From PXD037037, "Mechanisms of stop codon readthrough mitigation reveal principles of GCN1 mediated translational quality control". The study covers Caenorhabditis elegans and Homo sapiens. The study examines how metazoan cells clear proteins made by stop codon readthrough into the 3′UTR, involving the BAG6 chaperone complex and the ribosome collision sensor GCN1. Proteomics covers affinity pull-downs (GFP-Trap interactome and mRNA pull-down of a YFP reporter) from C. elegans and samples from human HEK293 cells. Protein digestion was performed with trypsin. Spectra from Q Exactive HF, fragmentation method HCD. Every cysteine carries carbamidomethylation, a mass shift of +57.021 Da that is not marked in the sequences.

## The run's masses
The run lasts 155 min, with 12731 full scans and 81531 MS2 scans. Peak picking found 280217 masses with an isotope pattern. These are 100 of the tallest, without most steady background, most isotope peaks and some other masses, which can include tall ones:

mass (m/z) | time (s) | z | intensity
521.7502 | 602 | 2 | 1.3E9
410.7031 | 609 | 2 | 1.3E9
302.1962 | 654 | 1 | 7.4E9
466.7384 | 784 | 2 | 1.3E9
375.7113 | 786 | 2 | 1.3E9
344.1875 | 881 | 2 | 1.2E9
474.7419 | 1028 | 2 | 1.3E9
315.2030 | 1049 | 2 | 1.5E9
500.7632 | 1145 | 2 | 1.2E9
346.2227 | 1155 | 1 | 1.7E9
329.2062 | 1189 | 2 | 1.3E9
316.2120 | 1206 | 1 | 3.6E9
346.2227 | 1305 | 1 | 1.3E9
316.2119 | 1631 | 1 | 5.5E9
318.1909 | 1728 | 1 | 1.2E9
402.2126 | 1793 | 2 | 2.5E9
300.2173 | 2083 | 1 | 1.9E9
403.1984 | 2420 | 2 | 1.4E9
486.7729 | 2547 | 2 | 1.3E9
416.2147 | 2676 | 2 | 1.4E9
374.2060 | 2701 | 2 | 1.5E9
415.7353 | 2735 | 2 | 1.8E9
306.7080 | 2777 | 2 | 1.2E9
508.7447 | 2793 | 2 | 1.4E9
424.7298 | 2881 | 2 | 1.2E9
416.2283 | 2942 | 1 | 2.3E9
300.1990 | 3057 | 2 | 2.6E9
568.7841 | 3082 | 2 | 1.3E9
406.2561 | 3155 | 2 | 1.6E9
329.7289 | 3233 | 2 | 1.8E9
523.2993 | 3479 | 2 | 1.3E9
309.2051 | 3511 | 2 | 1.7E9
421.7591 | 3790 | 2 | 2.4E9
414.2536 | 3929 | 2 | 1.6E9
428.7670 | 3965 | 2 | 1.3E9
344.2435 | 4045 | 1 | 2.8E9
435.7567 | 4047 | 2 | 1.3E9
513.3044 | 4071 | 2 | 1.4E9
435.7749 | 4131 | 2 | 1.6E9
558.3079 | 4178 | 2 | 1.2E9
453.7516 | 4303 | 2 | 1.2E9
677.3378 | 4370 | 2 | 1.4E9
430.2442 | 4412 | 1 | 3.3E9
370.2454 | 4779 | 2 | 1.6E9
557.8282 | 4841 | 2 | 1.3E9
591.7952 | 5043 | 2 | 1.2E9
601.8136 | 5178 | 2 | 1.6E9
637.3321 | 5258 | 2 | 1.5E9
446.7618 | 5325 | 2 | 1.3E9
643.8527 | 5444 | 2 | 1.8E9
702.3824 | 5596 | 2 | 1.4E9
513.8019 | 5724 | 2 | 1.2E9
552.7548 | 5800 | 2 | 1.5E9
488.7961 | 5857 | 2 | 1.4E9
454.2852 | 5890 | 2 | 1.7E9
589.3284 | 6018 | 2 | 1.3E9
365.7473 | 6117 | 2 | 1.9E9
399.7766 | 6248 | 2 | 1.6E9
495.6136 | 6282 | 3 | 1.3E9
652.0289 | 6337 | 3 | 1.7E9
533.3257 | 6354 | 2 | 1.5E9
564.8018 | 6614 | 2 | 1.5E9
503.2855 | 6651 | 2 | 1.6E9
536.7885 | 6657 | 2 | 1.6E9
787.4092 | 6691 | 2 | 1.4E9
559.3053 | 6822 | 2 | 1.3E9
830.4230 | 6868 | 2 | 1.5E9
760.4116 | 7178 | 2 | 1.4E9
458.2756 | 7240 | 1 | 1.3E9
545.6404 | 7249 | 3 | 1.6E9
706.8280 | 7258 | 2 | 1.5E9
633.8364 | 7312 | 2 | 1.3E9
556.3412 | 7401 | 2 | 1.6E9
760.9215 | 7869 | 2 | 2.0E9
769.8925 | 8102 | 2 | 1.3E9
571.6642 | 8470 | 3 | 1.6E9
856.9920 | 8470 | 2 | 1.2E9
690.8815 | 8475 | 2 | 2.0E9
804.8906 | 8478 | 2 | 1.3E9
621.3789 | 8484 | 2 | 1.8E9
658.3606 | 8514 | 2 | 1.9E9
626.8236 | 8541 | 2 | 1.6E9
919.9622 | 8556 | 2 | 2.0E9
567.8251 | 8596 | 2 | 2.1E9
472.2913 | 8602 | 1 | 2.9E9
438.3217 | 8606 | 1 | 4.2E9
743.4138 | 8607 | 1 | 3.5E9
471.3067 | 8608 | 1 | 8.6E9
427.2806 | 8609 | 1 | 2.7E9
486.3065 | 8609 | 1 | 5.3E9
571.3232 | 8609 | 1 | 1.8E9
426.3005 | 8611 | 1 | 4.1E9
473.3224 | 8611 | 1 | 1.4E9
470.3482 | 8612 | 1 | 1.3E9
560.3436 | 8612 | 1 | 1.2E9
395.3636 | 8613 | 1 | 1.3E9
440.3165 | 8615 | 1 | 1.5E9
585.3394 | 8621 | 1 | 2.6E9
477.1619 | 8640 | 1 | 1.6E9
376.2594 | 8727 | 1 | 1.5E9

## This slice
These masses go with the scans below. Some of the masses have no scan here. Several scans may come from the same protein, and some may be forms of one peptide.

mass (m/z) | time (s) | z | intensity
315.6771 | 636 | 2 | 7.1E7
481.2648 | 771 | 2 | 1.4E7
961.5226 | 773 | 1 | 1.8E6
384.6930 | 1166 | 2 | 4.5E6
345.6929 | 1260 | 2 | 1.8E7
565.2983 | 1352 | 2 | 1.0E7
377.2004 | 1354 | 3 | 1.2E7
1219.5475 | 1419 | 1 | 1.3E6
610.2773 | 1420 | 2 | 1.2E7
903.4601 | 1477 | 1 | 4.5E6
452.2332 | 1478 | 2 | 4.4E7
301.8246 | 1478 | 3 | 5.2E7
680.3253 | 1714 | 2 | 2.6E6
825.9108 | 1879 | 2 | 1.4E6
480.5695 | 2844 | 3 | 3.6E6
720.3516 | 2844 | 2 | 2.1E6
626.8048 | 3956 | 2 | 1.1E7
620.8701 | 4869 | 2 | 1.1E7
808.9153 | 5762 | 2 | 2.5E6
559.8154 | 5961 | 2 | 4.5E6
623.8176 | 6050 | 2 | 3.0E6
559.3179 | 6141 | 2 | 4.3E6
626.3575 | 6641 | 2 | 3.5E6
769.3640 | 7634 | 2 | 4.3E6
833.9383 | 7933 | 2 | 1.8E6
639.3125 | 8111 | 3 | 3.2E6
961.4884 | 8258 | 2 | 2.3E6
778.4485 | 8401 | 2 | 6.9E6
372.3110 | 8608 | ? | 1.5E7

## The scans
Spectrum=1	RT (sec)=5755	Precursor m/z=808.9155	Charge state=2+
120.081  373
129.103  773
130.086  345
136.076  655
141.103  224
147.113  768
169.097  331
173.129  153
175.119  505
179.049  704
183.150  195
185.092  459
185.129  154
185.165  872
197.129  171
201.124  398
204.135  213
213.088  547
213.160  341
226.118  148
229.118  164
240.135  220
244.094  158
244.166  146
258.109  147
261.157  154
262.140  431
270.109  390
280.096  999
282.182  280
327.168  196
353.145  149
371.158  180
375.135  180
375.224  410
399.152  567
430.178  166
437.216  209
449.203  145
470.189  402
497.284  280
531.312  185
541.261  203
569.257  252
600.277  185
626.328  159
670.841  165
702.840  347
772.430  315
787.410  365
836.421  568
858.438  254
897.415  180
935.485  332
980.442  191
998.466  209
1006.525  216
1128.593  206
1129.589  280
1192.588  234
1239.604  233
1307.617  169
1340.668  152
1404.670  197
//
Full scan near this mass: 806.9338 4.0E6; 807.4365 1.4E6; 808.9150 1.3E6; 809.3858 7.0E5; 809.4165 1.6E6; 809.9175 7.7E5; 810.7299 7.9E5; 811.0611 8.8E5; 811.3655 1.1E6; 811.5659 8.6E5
Assignments: 185.17 is a2 | 129.10 is y1-18 | 147.11 is y1 | 836.42 is y8 | 399.15 is internal PDGE | 262.14 is y2 | 375.22 is y3 | 470.19 is internal PDGEA | 270.11 is internal PDG | 702.84 is y14^2+ | 130.09 is y1-17 | 213.16 is b2 | 935.49 is y9 | 1129.59 is y12-64 13C | 569.26 is internal PDGEAV | 1192.59 is y12 | 1006.53 is y10 | 1128.59 is y12-64 | 1404.67 is y14 | 531.31 is y5 | 1307.62 is y13 | 670.84 is y14-64^2+ | 1340.67 is y14-64 | 258.11 is internal GEA
Best match: VIPDGEAVSM[Oxidation]AGVLDK
Estimated confidence: high, 99%
Protein: DNA mismatch repair protein (msh-6, Q9N3T8)

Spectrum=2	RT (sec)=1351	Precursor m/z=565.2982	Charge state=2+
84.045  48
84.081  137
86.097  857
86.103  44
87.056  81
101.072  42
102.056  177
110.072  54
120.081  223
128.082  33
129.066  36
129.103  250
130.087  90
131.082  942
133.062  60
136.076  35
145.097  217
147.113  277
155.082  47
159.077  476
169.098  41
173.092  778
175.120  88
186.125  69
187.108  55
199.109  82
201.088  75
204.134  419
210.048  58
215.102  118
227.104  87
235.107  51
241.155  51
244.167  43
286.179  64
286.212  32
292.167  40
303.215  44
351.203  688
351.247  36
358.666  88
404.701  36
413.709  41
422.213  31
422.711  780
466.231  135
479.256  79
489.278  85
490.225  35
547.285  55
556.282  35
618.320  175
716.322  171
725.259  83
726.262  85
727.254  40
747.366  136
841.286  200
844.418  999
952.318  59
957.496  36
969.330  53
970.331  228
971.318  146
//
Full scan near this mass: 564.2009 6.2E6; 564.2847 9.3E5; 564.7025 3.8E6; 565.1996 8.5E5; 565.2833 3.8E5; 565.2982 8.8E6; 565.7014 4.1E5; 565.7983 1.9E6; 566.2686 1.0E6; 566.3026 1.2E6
Assignments: 844.42 is y7 | 86.10 is imm(L/I) | 422.71 is y7^2+ | 173.09 is b2 | 147.11 is y1 | 129.10 is y1-18 | 145.10 is a2 | 102.06 is imm(E) | 618.32 is y5 | 84.08 is imm(K-17) | 747.37 is y6 | 130.09 is y1-17 | 227.10 is internal PE | 489.28 is y4 | 199.11 is internal PE-28 | 479.26 is y8^2+ | 286.18 is b3 | 84.05 is imm(E-18) | 155.08 is b2-18 | 303.22 is y2 | 413.71 is y7-18^2+ | 957.50 is y8
Best match: TAIPEEGERK
Estimated confidence: high, 99%
Protein: Calponin homology domain-containing protein (chdp-1, P91027)

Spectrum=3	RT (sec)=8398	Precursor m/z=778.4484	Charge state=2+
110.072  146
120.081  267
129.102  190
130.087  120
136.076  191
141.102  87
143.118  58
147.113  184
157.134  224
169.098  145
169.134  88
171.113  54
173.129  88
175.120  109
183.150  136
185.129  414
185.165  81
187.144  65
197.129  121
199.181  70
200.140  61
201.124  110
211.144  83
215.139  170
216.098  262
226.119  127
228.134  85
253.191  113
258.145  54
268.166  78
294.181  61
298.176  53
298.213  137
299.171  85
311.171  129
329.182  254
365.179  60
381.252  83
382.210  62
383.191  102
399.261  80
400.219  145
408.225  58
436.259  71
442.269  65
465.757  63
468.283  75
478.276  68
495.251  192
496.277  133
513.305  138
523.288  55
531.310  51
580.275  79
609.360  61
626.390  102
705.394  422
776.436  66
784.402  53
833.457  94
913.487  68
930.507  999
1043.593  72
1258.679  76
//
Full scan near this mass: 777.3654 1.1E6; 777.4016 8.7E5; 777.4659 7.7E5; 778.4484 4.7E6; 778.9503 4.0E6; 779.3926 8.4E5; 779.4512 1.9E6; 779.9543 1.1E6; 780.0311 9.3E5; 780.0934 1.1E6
Assignments: 930.51 is y9 | 705.39 is y6 | 185.13 is b2 | 120.08 is imm(F) | 216.10 is internal TN | 329.18 is internal ITN | 157.13 is a2 | 129.10 is y1-18 | 147.11 is y1 | 215.14 is internal IT | 169.10 is internal AP | 513.31 is b5 | 298.21 is b3 | 183.15 is internal LP-28 | 496.28 is b5-17 | 311.17 is internal ITN-18 | 226.12 is internal PGA | 197.13 is internal IT-18 | 130.09 is y1-17 | 201.12 is internal IS | 626.39 is b6 | 833.46 is y8 | 173.13 is internal IS-28 | 141.10 is internal AP-28 | 228.13 is internal NL | 211.14 is internal LP | 381.25 is b4-18 | 399.26 is b4 | 268.17 is internal LPG | 1258.68 is y12 | 1043.59 is y10 | 436.26 is internal PGAPI | 913.49 is y9-17 | 776.44 is y7 | 187.14 is internal IT-28 | 442.27 is internal LITN | 465.76 is y9^2+ | 382.21 is internal NLPG | 294.18 is y2 | 609.36 is b6-17 | 200.14 is internal NL-28 | 408.23 is y3 | 523.29 is internal PGAPIS | 298.18 is internal PIS
Best match: ALITNLPGAPISNFK
Estimated confidence: high, 99%
Protein: Serine carboxypeptidase ctsa-1.2 (ctsa-1.2, P52715)

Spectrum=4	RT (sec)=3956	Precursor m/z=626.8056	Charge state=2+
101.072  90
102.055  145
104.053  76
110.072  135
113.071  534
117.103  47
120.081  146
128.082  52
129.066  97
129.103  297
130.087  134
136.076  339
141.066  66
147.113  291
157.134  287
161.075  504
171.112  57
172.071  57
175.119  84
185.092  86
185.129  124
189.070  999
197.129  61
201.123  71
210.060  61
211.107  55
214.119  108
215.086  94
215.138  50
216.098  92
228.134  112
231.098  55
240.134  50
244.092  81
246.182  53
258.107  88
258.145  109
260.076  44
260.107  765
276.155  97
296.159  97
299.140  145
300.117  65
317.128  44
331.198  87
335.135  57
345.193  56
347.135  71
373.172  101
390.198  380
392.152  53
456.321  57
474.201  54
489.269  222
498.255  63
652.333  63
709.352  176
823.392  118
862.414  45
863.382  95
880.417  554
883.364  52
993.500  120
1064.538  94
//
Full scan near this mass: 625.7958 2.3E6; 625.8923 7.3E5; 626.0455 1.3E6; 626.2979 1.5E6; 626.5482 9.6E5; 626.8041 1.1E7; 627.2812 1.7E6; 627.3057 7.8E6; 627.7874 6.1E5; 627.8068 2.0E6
Assignments: 189.07 is b2 | 260.11 is b3 | 880.42 is y8 | 161.08 is a2 | 390.20 is y3 | 136.08 is imm(Y) | 129.10 is y1-18 | 147.11 is y1 | 157.13 is internal AL-28 | 489.27 is y4 | 709.35 is y6 | 102.06 is imm(E) | 130.09 is y1-17 | 185.13 is internal AL | 993.50 is y9 | 823.39 is y7 | 258.15 is y2-18 | 214.12 is internal VN | 373.17 is y3-17 | 276.16 is y2 | 863.38 is y8-17 | 1064.54 is y10 | 216.10 is internal NE-28 | 244.09 is internal NE | 104.05 is imm(M) | 652.33 is y5 | 171.11 is internal LG | 172.07 is internal GN | 335.14 is internal NGY | 862.41 is y8-18
Best match: GMALGNGYVNEK
Estimated confidence: high, 99%
Protein: Serine carboxypeptidase ctsa-1.1 (ctsa-1.1, P52717)

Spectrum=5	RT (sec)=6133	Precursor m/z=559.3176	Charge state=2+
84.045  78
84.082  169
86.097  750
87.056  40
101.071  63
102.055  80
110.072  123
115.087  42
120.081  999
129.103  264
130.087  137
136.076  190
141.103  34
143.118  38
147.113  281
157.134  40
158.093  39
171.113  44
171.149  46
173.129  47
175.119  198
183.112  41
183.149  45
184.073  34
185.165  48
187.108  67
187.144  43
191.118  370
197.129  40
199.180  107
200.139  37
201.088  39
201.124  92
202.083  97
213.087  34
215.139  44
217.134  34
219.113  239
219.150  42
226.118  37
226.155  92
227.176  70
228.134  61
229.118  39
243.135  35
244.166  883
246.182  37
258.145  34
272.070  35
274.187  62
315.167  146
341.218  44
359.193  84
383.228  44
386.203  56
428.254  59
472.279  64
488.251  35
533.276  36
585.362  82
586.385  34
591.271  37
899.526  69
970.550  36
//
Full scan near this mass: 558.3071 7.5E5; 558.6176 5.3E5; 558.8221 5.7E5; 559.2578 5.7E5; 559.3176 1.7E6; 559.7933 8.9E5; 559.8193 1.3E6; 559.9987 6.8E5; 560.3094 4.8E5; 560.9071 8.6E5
Assignments: 120.08 is imm(F) | 244.17 is y2 | 86.10 is imm(L/I) | 191.12 is a2 | 147.11 is y1 | 129.10 is y1-18 | 219.11 is b2 | 84.08 is imm(K-17) | 315.17 is internal SNL | 130.09 is y1-17 | 199.18 is internal LI-28 | 202.08 is internal SN | 201.12 is internal ID-28 | 226.16 is y2-18 | 359.19 is y3 | 585.36 is y5 | 227.18 is internal LI | 899.53 is y8 | 472.28 is y4 | 228.13 is internal NL | 428.25 is internal SNLI | 386.20 is internal ASNL | 341.22 is y6-17^2+ | 87.06 is imm(N) | 229.12 is internal ID | 200.14 is internal NL-28 | 533.28 is b5 | 970.55 is y9 | 213.09 is internal DP | 184.07 is internal SN-18
Best match: FASNLIIDPK
Estimated confidence: high, 99%
Protein: DNA mismatch repair protein (msh-6, Q9N3T8)

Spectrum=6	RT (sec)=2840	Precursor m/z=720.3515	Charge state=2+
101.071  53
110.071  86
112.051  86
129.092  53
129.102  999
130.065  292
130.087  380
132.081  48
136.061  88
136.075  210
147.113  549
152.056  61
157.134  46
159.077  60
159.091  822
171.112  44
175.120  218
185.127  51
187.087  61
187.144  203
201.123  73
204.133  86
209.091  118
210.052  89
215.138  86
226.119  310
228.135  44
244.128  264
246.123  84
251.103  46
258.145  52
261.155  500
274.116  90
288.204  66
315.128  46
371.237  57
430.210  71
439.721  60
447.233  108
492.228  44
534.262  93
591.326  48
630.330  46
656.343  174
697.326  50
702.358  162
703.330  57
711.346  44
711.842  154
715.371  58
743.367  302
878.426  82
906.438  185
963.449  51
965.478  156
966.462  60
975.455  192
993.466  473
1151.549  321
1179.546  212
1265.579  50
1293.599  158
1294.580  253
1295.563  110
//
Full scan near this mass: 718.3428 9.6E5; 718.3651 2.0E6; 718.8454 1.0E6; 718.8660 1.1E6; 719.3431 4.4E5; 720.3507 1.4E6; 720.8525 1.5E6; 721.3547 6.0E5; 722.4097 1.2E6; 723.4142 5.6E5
Assignments: 129.10 is y1-18 | 159.09 is imm(W) | 147.11 is y1 | 261.16 is y2 | 993.47 is b8 | 130.09 is y1-17 | 1151.55 is a9 | 743.37 is b6 | 244.13 is y2-17 | 1179.55 is b9 | 136.08 is imm(Y) | 187.14 is a2 | 975.46 is b8-18 | 906.44 is b7 | 1293.60 is b10 | 711.84 is p-17^2+ | 447.23 is y3 | 534.26 is y4 | 274.12 is internal SW | 215.14 is b2 | 246.12 is internal SW-28 | 430.21 is y3-17 | 715.37 is a6 | 371.24 is b3 | 697.33 is y5 | 251.10 is internal YS | 711.35 is p-18^2+
Best match: TLRENEYSWNK
Estimated confidence: high, 99%
Protein: Serine carboxypeptidase ctsa-1.1 (ctsa-1.1, P52717)

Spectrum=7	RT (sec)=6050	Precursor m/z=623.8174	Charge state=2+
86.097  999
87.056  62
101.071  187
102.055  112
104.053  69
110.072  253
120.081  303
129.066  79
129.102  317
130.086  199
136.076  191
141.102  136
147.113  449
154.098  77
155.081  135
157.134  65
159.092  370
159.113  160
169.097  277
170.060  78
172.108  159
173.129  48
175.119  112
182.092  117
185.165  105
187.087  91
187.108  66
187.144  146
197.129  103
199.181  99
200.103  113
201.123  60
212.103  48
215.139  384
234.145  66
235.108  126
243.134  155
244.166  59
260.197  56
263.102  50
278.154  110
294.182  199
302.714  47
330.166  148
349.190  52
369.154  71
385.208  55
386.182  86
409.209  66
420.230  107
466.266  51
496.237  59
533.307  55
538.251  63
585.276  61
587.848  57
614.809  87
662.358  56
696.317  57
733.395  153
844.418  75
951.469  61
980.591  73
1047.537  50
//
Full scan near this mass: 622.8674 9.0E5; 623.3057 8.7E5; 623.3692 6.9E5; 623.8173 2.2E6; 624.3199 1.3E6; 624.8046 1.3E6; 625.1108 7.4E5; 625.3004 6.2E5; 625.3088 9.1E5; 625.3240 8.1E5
Assignments: 86.10 is imm(L/I) | 147.11 is y1 | 215.14 is internal EI-28 | 159.09 is imm(W) | 129.10 is y1-18 | 130.09 is y1-17 | 101.07 is a1 | 172.11 is a2 | 243.13 is internal EI | 733.40 is y7 | 182.09 is b2-18 | 200.10 is b2 | 102.06 is imm(E) | 278.15 is y2 | 420.23 is y4 | 614.81 is p-18^2+ | 386.18 is b3 | 844.42 is y8-17 | 369.15 is b3-17 | 104.05 is imm(M) | 951.47 is b9-18 | 585.28 is b5 | 496.24 is b4-18 | 696.32 is b6-18 | 662.36 is y6 | 385.21 is internal AEIA | 533.31 is y5 | 349.19 is y3 | 1047.54 is y9
Best match: QAWQAEIAAMK
Estimated confidence: high, 99%
Protein: Methionine aminopeptidase 2 (map-2, H1UBK1)

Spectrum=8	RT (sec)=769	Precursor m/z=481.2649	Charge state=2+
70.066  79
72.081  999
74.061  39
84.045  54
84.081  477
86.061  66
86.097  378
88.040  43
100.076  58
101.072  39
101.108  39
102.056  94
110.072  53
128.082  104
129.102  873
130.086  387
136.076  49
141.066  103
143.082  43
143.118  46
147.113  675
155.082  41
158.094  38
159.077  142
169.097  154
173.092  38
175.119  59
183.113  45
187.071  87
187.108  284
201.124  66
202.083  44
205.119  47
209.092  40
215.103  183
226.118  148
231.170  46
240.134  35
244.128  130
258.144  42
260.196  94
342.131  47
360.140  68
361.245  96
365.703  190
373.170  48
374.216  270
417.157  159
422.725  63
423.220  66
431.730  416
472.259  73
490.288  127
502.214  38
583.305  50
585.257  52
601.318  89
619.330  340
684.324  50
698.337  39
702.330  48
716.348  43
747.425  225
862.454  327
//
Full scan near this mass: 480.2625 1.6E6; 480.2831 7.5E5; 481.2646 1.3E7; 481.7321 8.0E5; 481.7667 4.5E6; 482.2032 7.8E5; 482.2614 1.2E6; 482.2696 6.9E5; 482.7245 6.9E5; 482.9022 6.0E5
Assignments: 72.08 is imm(V) | 129.10 is y1-18 | 147.11 is y1 | 84.08 is imm(K-17) | 431.73 is y7^2+ | 130.09 is y1-17 | 86.10 is imm(L/I) | 619.33 is y5 | 862.45 is y7 | 187.11 is a2 | 374.22 is y6^2+ | 747.43 is y6 | 365.70 is y6-17^2+ | 215.10 is b2 | 244.13 is internal DK | 490.29 is y4 | 361.25 is y3 | 102.06 is imm(E) | 260.20 is y2 | 601.32 is y5-18 | 472.26 is p-18^2+ | 360.14 is internal EET | 423.22 is y7-17^2+ | 422.73 is y7-18^2+ | 84.05 is imm(E-18) | 684.32 is b6-18 | 702.33 is b6 | 373.17 is internal DKE | 342.13 is internal EET-18 | 88.04 is imm(D) | 258.14 is internal KE | 74.06 is imm(T) | 101.11 is imm(K) | 502.21 is internal DKEE | 240.13 is internal KE-18
Best match: VDKEETIK
Estimated confidence: high, 99%
Protein: Large ribosomal subunit protein uL5A (rpl-11.1, Q94300)

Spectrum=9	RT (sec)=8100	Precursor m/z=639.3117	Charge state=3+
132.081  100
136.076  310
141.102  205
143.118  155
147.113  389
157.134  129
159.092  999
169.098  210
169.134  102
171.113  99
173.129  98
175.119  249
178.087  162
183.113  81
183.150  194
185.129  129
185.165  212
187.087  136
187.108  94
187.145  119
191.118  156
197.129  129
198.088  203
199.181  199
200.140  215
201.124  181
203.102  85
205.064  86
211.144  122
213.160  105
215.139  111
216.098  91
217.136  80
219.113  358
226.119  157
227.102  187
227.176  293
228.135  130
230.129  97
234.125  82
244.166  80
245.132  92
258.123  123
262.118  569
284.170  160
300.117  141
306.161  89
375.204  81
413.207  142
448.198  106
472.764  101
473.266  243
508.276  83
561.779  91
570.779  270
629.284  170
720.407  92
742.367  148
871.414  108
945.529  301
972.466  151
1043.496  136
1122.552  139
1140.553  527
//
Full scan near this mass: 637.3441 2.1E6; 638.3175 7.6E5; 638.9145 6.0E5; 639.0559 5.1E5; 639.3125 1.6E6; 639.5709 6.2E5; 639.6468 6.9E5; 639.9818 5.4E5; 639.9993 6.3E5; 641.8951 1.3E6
Assignments: 159.09 is imm(W) | 1140.55 is y10 | 147.11 is y1 | 570.78 is y10^2+ | 198.09 is b3-18 | 629.28 is y5 | 284.17 is y2 | 972.47 is y8 | 742.37 is y6 | 413.21 is y3 | 1122.55 is y10-18 | 1043.50 is y9 | 871.41 is y7 | 448.20 is internal WFN | 561.78 is y10-18^2+ | 216.10 is b3 | 375.20 is internal FNL
Best match: GSAWFNLPATELTDEHK
Estimated confidence: high, 99%
Protein: Fcf2 pre-rRNA processing C-terminal domain-containing protein (CELE_Y49F6B.2, Q9N4U1)

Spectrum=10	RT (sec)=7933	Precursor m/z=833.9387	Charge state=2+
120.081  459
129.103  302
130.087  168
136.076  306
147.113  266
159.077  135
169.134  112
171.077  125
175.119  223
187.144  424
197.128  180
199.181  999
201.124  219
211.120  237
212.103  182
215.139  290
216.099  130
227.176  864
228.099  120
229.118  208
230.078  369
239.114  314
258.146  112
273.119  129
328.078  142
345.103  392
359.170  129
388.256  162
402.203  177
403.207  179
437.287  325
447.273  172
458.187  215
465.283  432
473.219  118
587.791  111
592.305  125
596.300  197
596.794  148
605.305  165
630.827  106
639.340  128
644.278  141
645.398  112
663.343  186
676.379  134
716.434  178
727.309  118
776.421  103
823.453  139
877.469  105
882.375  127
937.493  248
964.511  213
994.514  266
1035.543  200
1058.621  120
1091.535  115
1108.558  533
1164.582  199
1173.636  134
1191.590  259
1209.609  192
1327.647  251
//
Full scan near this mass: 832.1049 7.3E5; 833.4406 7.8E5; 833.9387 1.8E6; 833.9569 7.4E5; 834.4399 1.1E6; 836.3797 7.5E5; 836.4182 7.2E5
Assignments: 120.08 is imm(F) | 129.10 is y1-18 | 147.11 is y1 | 716.43 is y7 | 130.09 is y1-17 | 388.26 is y3 | 159.08 is b2 | 1173.64 is y12 | 228.10 is b3-18 | 1058.62 is y11 | 258.15 is y2-17 | 645.40 is y6
Best match: GTSTFDGTAIASAVLQK
Estimated confidence: fairly high, 90%
Protein: DNA mismatch repair protein (msh-6, Q9N3T8)

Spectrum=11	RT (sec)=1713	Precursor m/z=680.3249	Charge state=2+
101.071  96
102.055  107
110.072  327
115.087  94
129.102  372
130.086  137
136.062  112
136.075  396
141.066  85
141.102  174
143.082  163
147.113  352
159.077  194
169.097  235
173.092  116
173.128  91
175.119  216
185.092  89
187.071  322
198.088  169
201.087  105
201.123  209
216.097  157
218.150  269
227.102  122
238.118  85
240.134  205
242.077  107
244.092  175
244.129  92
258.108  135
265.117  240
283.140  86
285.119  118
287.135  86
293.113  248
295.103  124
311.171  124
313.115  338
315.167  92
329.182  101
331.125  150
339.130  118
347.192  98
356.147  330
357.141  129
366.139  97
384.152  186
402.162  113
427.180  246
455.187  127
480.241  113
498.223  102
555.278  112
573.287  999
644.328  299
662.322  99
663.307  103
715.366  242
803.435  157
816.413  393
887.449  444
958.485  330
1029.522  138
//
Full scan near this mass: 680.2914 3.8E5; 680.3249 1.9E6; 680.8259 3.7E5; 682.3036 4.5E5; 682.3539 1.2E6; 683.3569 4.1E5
Assignments: 573.29 is y5 | 887.45 is y9 | 816.41 is y8 | 129.10 is y1-18 | 147.11 is y1 | 313.12 is b4-18 | 356.15 is internal PEE | 958.49 is y10 | 187.07 is b2 | 644.33 is y6 | 218.15 is y2 | 427.18 is internal APEE | 715.37 is y7 | 169.10 is internal AP | 201.12 is y2-17 | 240.13 is internal AAP | 159.08 is a2 | 384.15 is b5-18 | 244.09 is b3 | 141.10 is internal AP-28 | 143.08 is internal AA | 216.10 is a3 | 331.13 is b4 | 1029.52 is y11 | 130.09 is y1-17 | 455.19 is b6-18 | 227.10 is internal PE | 173.09 is internal AT | 402.16 is b5 | 555.28 is y5-18 | 102.06 is imm(E) | 201.09 is internal EA | 329.18 is y3-18 | 347.19 is y3 | 115.09 is internal AA-28 | 315.17 is internal AAAT | 244.13 is internal AAT | 287.14 is internal GSAA
Best match: AN[Deamidated]GSAAATAAPEEAK
Estimated confidence: high, 98%
Protein: Methionine aminopeptidase 2 (map-2, H1UBK1)

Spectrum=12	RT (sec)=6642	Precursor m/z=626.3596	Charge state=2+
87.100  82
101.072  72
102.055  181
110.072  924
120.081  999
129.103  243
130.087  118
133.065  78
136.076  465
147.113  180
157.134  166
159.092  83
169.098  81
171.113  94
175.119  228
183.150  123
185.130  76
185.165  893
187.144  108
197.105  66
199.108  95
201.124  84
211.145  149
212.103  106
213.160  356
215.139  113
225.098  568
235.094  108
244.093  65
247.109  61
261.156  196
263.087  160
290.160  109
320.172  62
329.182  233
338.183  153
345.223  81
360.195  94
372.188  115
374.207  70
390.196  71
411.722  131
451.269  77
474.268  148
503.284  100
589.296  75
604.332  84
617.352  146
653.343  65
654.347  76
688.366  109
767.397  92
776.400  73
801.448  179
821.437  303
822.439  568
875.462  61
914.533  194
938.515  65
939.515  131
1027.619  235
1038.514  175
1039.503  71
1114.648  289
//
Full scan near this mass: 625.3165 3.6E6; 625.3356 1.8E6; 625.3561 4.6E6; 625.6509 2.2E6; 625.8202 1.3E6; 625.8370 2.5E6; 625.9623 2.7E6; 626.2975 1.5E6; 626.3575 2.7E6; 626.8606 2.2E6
Assignments: 110.07 is imm(H) | 225.10 is b2 | 1114.65 is y10 | 1027.62 is y9 | 175.12 is y1 | 914.53 is y8 | 102.06 is imm(E) | 801.45 is y7 | 338.18 is b3 | 474.27 is y4 | 617.35 is p-18^2+ | 688.37 is y6 | 345.22 is y3 | 451.27 is b4 | 589.30 is y5 | 197.11 is a2 | 320.17 is b3-18
Best match: HSLLLVDELGR
Estimated confidence: high, 99%
Protein: DNA mismatch repair protein (msh-6, Q9N3T8)

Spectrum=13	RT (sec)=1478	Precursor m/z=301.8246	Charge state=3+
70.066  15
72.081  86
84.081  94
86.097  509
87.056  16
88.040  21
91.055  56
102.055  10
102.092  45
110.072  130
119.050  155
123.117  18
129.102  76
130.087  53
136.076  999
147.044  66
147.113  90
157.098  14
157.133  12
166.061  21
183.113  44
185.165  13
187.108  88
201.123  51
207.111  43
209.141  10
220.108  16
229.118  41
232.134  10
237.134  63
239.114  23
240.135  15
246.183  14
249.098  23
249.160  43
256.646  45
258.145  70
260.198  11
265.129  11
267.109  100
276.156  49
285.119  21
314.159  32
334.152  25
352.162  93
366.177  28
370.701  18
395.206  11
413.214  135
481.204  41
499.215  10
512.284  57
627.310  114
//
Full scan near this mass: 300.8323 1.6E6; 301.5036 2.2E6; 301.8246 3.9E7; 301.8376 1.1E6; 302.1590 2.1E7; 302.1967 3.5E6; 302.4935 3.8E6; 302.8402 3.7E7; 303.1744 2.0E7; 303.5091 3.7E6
Assignments: 136.08 is imm(Y) | 86.10 is imm(L/I) | 413.21 is y3 | 110.07 is imm(H) | 627.31 is y5 | 267.11 is internal HE | 84.08 is imm(K-17) | 352.16 is internal DVH | 147.11 is y1 | 72.08 is imm(V) | 129.10 is y1-18 | 258.15 is y2-18 | 237.13 is internal VH | 512.28 is y4 | 130.09 is y1-17 | 201.12 is internal LD-28 | 276.16 is y2 | 256.65 is y4^2+ | 207.11 is y3^2+ | 249.16 is a2 | 481.20 is internal DVHE | 229.12 is internal LD | 314.16 is y5^2+ | 366.18 is internal VHE | 249.10 is internal HE-18 | 239.11 is internal HE-28 | 88.04 is imm(D) | 370.70 is y6^2+ | 395.21 is y3-18 | 209.14 is internal VH-28 | 102.06 is imm(E)
Best match: YLDVHEK
Estimated confidence: high, 99%
Protein: Mitochondrial import inner membrane translocase subunit Tim10 (tin-10, Q9Y0V6)

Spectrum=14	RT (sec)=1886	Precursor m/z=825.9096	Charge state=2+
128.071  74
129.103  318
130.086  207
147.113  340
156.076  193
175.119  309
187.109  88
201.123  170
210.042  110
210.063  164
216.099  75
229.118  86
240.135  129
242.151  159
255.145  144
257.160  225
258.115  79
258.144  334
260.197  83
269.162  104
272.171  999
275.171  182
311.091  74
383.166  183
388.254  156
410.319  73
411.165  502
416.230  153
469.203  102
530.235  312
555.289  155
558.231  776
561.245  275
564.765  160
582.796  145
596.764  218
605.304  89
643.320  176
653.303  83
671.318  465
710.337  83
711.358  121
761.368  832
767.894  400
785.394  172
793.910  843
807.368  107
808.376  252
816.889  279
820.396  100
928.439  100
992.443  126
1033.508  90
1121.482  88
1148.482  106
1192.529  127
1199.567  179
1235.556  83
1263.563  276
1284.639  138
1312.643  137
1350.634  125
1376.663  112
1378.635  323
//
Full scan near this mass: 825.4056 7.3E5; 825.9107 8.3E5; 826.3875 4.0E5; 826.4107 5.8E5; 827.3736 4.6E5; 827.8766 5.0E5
Assignments: 793.91 is p-64^2+ | 147.11 is y1 | 258.14 is y2-17 | 129.10 is y1-18 | 1263.56 is b12 | 561.25 is b10^2+ | 257.16 is y2-18 | 596.76 is b11^2+ | 130.09 is y1-17 | 275.17 is y2 | 1199.57 is b12-64 | 388.25 is y3 | 1312.64 is b13-64 | 1192.53 is b11 | 992.44 is b9 | 820.40 is b7 | 605.30 is b5 | 1121.48 is b10
Best match: RLTSM[Oxidation]SQGDEAALQK
Estimated confidence: high, 99%
Protein: Mitochondrial import inner membrane translocase subunit Tim10 (tin-10, Q9Y0V6)

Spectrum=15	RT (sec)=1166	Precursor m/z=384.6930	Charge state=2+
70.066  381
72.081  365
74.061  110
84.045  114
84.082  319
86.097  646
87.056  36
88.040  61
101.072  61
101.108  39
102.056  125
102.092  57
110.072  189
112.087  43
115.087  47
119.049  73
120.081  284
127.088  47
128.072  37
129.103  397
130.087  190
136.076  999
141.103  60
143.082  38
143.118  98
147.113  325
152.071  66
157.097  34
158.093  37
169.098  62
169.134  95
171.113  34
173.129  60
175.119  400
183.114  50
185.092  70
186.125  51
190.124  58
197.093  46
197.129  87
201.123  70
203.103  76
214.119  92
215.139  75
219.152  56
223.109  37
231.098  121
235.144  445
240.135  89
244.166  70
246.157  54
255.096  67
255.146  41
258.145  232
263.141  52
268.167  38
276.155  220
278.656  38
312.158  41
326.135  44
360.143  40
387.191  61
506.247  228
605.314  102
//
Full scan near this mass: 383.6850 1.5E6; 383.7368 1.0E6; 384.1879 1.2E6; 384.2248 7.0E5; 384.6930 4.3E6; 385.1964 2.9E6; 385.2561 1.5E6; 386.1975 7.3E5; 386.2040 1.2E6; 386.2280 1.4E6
Assignments: nothing assigned
Best match: no peptide assigned

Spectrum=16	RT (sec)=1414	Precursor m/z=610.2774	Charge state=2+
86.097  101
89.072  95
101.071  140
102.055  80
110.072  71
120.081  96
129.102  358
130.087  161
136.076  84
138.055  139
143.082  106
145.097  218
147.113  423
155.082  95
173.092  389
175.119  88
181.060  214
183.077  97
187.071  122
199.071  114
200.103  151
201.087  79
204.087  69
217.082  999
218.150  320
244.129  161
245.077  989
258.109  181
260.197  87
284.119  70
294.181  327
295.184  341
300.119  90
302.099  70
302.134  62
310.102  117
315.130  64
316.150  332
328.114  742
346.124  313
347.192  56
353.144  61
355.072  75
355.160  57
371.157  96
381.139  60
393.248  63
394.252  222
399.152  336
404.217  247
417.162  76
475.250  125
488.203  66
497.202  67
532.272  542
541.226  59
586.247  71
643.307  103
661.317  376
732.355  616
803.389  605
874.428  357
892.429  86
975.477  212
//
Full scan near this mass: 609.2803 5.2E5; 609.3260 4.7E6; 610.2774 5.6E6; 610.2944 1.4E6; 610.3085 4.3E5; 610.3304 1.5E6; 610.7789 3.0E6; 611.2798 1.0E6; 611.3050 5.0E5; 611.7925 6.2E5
Assignments: 217.08 is a2 | 245.08 is b2 | 328.11 is b3-18 | 732.36 is y8 | 803.39 is y9 | 532.27 is y6 | 147.11 is y1 | 173.09 is internal TA | 661.32 is y7 | 129.10 is y1-18 | 874.43 is y10 | 399.15 is b4-18 | 218.15 is y2 | 346.12 is b3 | 404.22 is y4 | 145.10 is internal TA-28 | 975.48 is y11 | 258.11 is internal AEG | 244.13 is internal TAA | 130.09 is y1-17 | 475.25 is y5 | 187.07 is internal EG | 143.08 is internal AA | 643.31 is y7-18 | 183.08 is internal AE-18 | 155.08 is internal TA-18 | 102.06 is imm(E) | 201.09 is internal AE | 417.16 is b4 | 488.20 is b5 | 315.13 is internal EGAG | 302.13 is internal ETA | 541.23 is b6-18 | 347.19 is y3
Best match: DETAAAEGAGEAK
Estimated confidence: high, 99%
Protein: Calponin homology domain-containing protein (chdp-1, P91027)

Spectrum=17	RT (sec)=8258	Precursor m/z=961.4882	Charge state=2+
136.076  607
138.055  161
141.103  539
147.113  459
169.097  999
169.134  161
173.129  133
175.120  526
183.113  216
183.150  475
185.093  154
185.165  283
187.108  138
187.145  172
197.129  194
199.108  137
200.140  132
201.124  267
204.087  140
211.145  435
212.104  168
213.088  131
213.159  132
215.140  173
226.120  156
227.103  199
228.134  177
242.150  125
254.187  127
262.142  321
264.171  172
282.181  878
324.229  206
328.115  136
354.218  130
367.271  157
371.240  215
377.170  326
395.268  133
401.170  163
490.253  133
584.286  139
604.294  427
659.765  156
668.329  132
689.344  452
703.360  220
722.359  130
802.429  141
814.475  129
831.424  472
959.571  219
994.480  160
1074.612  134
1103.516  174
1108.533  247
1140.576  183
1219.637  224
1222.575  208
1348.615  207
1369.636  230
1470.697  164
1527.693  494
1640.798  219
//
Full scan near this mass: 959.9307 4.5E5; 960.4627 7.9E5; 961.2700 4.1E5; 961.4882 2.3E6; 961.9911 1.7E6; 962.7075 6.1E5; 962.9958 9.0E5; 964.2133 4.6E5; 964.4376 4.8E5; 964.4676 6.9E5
Assignments: 169.10 is b2 | 282.18 is b3 | 136.08 is imm(Y) | 141.10 is a2 | 1527.69 is y14 | 183.15 is internal PL-28 | 831.42 is y8 | 147.11 is y1 | 211.15 is internal PL | 604.29 is y5 | 377.17 is y3 | 262.14 is y2 | 1108.53 is y10 | 1369.64 is y12 | 703.36 is y6 | 1640.80 is y15 | 1222.58 is y11 | 324.23 is internal PLL | 228.13 is internal NL | 264.17 is b3-18 | 1470.70 is y13 | 994.48 is y9 | 367.27 is a4 | 490.25 is y4 | 395.27 is b4 | 200.14 is internal NL-28 | 254.19 is a3
Best match: APLLGTFNNYGAVNLDDK
Estimated confidence: high, 99%
Protein: ABC transmembrane type-1 domain-containing protein (mrp-3, Q19048)

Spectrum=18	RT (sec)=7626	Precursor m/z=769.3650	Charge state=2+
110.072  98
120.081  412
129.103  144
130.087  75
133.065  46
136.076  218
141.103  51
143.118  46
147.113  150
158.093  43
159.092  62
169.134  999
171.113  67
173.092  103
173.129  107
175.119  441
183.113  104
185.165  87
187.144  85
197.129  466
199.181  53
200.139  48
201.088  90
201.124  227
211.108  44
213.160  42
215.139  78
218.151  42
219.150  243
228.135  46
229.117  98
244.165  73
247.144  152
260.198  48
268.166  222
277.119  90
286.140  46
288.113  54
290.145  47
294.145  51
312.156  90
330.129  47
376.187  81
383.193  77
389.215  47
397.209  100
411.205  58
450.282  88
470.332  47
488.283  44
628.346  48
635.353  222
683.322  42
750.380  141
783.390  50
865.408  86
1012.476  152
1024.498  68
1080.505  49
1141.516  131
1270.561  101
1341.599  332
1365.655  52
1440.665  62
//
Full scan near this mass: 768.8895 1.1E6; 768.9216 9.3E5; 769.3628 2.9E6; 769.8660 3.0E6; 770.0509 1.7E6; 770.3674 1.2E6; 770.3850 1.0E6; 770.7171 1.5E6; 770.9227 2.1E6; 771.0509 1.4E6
Assignments: 169.13 is a2 | 197.13 is b2 | 175.12 is y1 | 120.08 is imm(F) | 1341.60 is y11 | 219.15 is internal FV-28 | 635.35 is y5 | 268.17 is b3 | 247.14 is internal FV | 1012.48 is y8 | 750.38 is y6 | 1141.52 is y9 | 173.09 is internal AE-28 | 1270.56 is y10 | 397.21 is b4 | 201.09 is internal AE | 277.12 is internal EF | 865.41 is y7 | 171.11 is internal VA | 1440.67 is y12 | 389.22 is y3 | 290.15 is y2 | 330.13 is internal AEE | 143.12 is internal VA-28 | 488.28 is y4 | 158.09 is y1-17
Best match: PVAEEFDDFVVDR
Estimated confidence: high, 99%
Protein: Fcf2 pre-rRNA processing C-terminal domain-containing protein (CELE_Y49F6B.2, Q9N4U1)

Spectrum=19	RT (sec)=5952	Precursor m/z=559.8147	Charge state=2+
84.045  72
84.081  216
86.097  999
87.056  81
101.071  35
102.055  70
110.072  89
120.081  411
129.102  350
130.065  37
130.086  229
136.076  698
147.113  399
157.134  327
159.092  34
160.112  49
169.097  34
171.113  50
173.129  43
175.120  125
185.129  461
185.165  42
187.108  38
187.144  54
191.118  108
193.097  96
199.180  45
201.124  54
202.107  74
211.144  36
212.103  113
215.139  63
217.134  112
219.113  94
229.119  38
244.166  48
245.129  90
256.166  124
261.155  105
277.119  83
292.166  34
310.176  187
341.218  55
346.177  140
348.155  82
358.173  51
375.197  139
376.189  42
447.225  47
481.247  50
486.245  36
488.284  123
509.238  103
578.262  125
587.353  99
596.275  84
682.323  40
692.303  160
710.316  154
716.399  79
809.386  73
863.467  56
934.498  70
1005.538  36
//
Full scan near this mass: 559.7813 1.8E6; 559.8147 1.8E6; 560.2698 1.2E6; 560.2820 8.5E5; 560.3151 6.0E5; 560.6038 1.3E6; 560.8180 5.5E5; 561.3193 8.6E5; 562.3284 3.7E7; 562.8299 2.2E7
Assignments: 86.10 is imm(L/I) | 185.13 is b2 | 120.08 is imm(F) | 147.11 is y1 | 129.10 is y1-18 | 157.13 is a2 | 130.09 is y1-17 | 84.08 is imm(K-17) | 375.20 is y3 | 256.17 is b3 | 488.28 is y4 | 191.12 is internal AF-28 | 261.16 is y2 | 587.35 is y5 | 219.11 is internal AF | 277.12 is internal FE | 348.16 is internal AFE | 87.06 is imm(N) | 716.40 is y6 | 84.05 is imm(E-18) | 934.50 is y8 | 102.06 is imm(E) | 863.47 is y7 | 201.12 is internal EV-28 | 358.17 is y3-17 | 447.23 is internal AFEV | 376.19 is internal FEV | 229.12 is internal EV | 1005.54 is y9
Best match: IAAFEVLNNK
Estimated confidence: high, 99%
Protein: Myosin IA (hum-5, G5ECZ0)

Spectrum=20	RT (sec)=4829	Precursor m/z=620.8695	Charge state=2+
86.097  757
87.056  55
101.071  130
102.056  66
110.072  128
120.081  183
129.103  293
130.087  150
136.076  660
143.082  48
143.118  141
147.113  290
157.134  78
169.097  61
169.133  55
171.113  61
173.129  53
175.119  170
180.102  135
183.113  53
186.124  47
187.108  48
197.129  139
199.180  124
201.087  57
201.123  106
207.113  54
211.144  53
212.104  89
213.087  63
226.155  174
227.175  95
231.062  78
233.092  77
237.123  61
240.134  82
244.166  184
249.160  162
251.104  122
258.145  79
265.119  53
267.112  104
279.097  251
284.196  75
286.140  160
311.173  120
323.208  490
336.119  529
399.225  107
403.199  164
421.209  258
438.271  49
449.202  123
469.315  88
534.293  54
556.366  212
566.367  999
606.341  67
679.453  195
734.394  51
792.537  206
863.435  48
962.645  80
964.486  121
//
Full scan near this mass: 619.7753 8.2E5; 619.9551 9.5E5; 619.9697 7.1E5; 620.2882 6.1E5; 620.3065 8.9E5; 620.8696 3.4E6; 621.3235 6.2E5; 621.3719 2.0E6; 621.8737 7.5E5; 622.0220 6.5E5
Assignments: 566.37 is y5 | 86.10 is imm(L/I) | 136.08 is imm(Y) | 336.12 is b3 | 323.21 is internal PPK | 129.10 is y1-18 | 147.11 is y1 | 421.21 is a4 | 279.10 is b2 | 792.54 is y7 | 679.45 is y6 | 244.17 is y2 | 226.16 is y2-18 | 286.14 is internal DGI | 130.09 is y1-17 | 143.12 is internal GI-28 | 199.18 is internal II-28 | 449.20 is b4 | 251.10 is a2 | 399.23 is internal DGII | 227.18 is internal II | 469.32 is y4 | 962.65 is y9 | 284.20 is internal GII | 171.11 is internal GI | 211.14 is internal LP
Best match: YDGIILPPKPK
Estimated confidence: high, 99%
Protein: Large ribosomal subunit protein uL5A (rpl-11.1, Q94300) (or a close relative)

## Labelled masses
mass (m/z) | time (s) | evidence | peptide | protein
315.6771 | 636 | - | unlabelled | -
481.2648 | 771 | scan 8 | VDKEETIK | rpl-11.1
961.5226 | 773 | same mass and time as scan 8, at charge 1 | VDKEETIK | rpl-11.1
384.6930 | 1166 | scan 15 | unlabelled | -
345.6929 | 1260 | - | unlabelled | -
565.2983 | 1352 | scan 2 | TAIPEEGERK | chdp-1
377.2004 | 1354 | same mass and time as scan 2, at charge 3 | TAIPEEGERK | chdp-1
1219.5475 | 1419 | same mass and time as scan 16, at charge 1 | DETAAAEGAGEAK | chdp-1
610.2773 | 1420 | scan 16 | DETAAAEGAGEAK | chdp-1
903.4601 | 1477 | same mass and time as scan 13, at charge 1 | YLDVHEK | tin-10
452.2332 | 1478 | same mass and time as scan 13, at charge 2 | YLDVHEK | tin-10
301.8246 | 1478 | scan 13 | YLDVHEK | tin-10
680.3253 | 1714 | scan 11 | AN[Deamidated]GSAAATAAPEEAK | map-2
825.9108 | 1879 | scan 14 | RLTSM[Oxidation]SQGDEAALQK | tin-10
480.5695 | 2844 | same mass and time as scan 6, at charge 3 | TLRENEYSWNK | ctsa-1.1
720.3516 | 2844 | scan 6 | TLRENEYSWNK | ctsa-1.1
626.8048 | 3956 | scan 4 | GMALGNGYVNEK | ctsa-1.1
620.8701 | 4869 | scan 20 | YDGIILPPKPK | rpl-11.1 (or a close relative)
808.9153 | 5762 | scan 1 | VIPDGEAVSM[Oxidation]AGVLDK | msh-6
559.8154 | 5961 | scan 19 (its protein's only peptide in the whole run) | IAAFEVLNNK | hum-5 (rests on one peptide)
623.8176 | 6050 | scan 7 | QAWQAEIAAMK | map-2
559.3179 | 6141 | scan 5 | FASNLIIDPK | msh-6
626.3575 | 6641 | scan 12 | HSLLLVDELGR | msh-6
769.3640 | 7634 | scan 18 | PVAEEFDDFVVDR | Fcf2 pre-rRNA processing C-terminal domain-containing protein (Q9N4U1)
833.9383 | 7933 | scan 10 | GTSTFDGTAIASAVLQK | msh-6
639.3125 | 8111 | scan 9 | GSAWFNLPATELTDEHK | Fcf2 pre-rRNA processing C-terminal domain-containing protein (Q9N4U1)
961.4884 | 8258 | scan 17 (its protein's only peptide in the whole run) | APLLGTFNNYGAVNLDDK | mrp-3 (rests on one peptide)
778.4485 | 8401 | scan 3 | ALITNLPGAPISNFK | ctsa-1.2
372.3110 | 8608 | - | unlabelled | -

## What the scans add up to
- Scans 1, 5, 10 and 12: 4 peptides of DNA mismatch repair protein (msh-6, Q9N3T8). These scans cover residues 160-175, 1035-1062 and 1152-1161 of its 1186 residues.
- Scans 2 and 16: 2 peptides of Calponin homology domain-containing protein (chdp-1, P91027). These scans cover residues 134-143 and 295-307 of its 338 residues.
- Scans 4 and 6: 2 peptides of Serine carboxypeptidase ctsa-1.1 (ctsa-1.1, P52717). These scans cover residues 93-103 and 188-199 of its 469 residues.
- Scans 7 and 11: 2 peptides of Methionine aminopeptidase 2 (map-2, H1UBK1). These scans cover residues 79-104 of its 468 residues.
- Scans 8 and 20: 2 peptides of Large ribosomal subunit protein uL5A (rpl-11.1, Q94300). These scans cover residues 164-171 and 177-187 of its 196 residues. 1 of the peptides could also come from a close relative.
- Scans 9 and 18: 2 peptides of Fcf2 pre-rRNA processing C-terminal domain-containing protein (CELE_Y49F6B.2, Q9N4U1). These scans cover residues 39-51 and 125-141 of its 252 residues.
- Scans 13 and 14: 2 peptides of Mitochondrial import inner membrane translocase subunit Tim10 (tin-10, Q9Y0V6). These scans cover residues 58-64 and 68-82 of its 86 residues.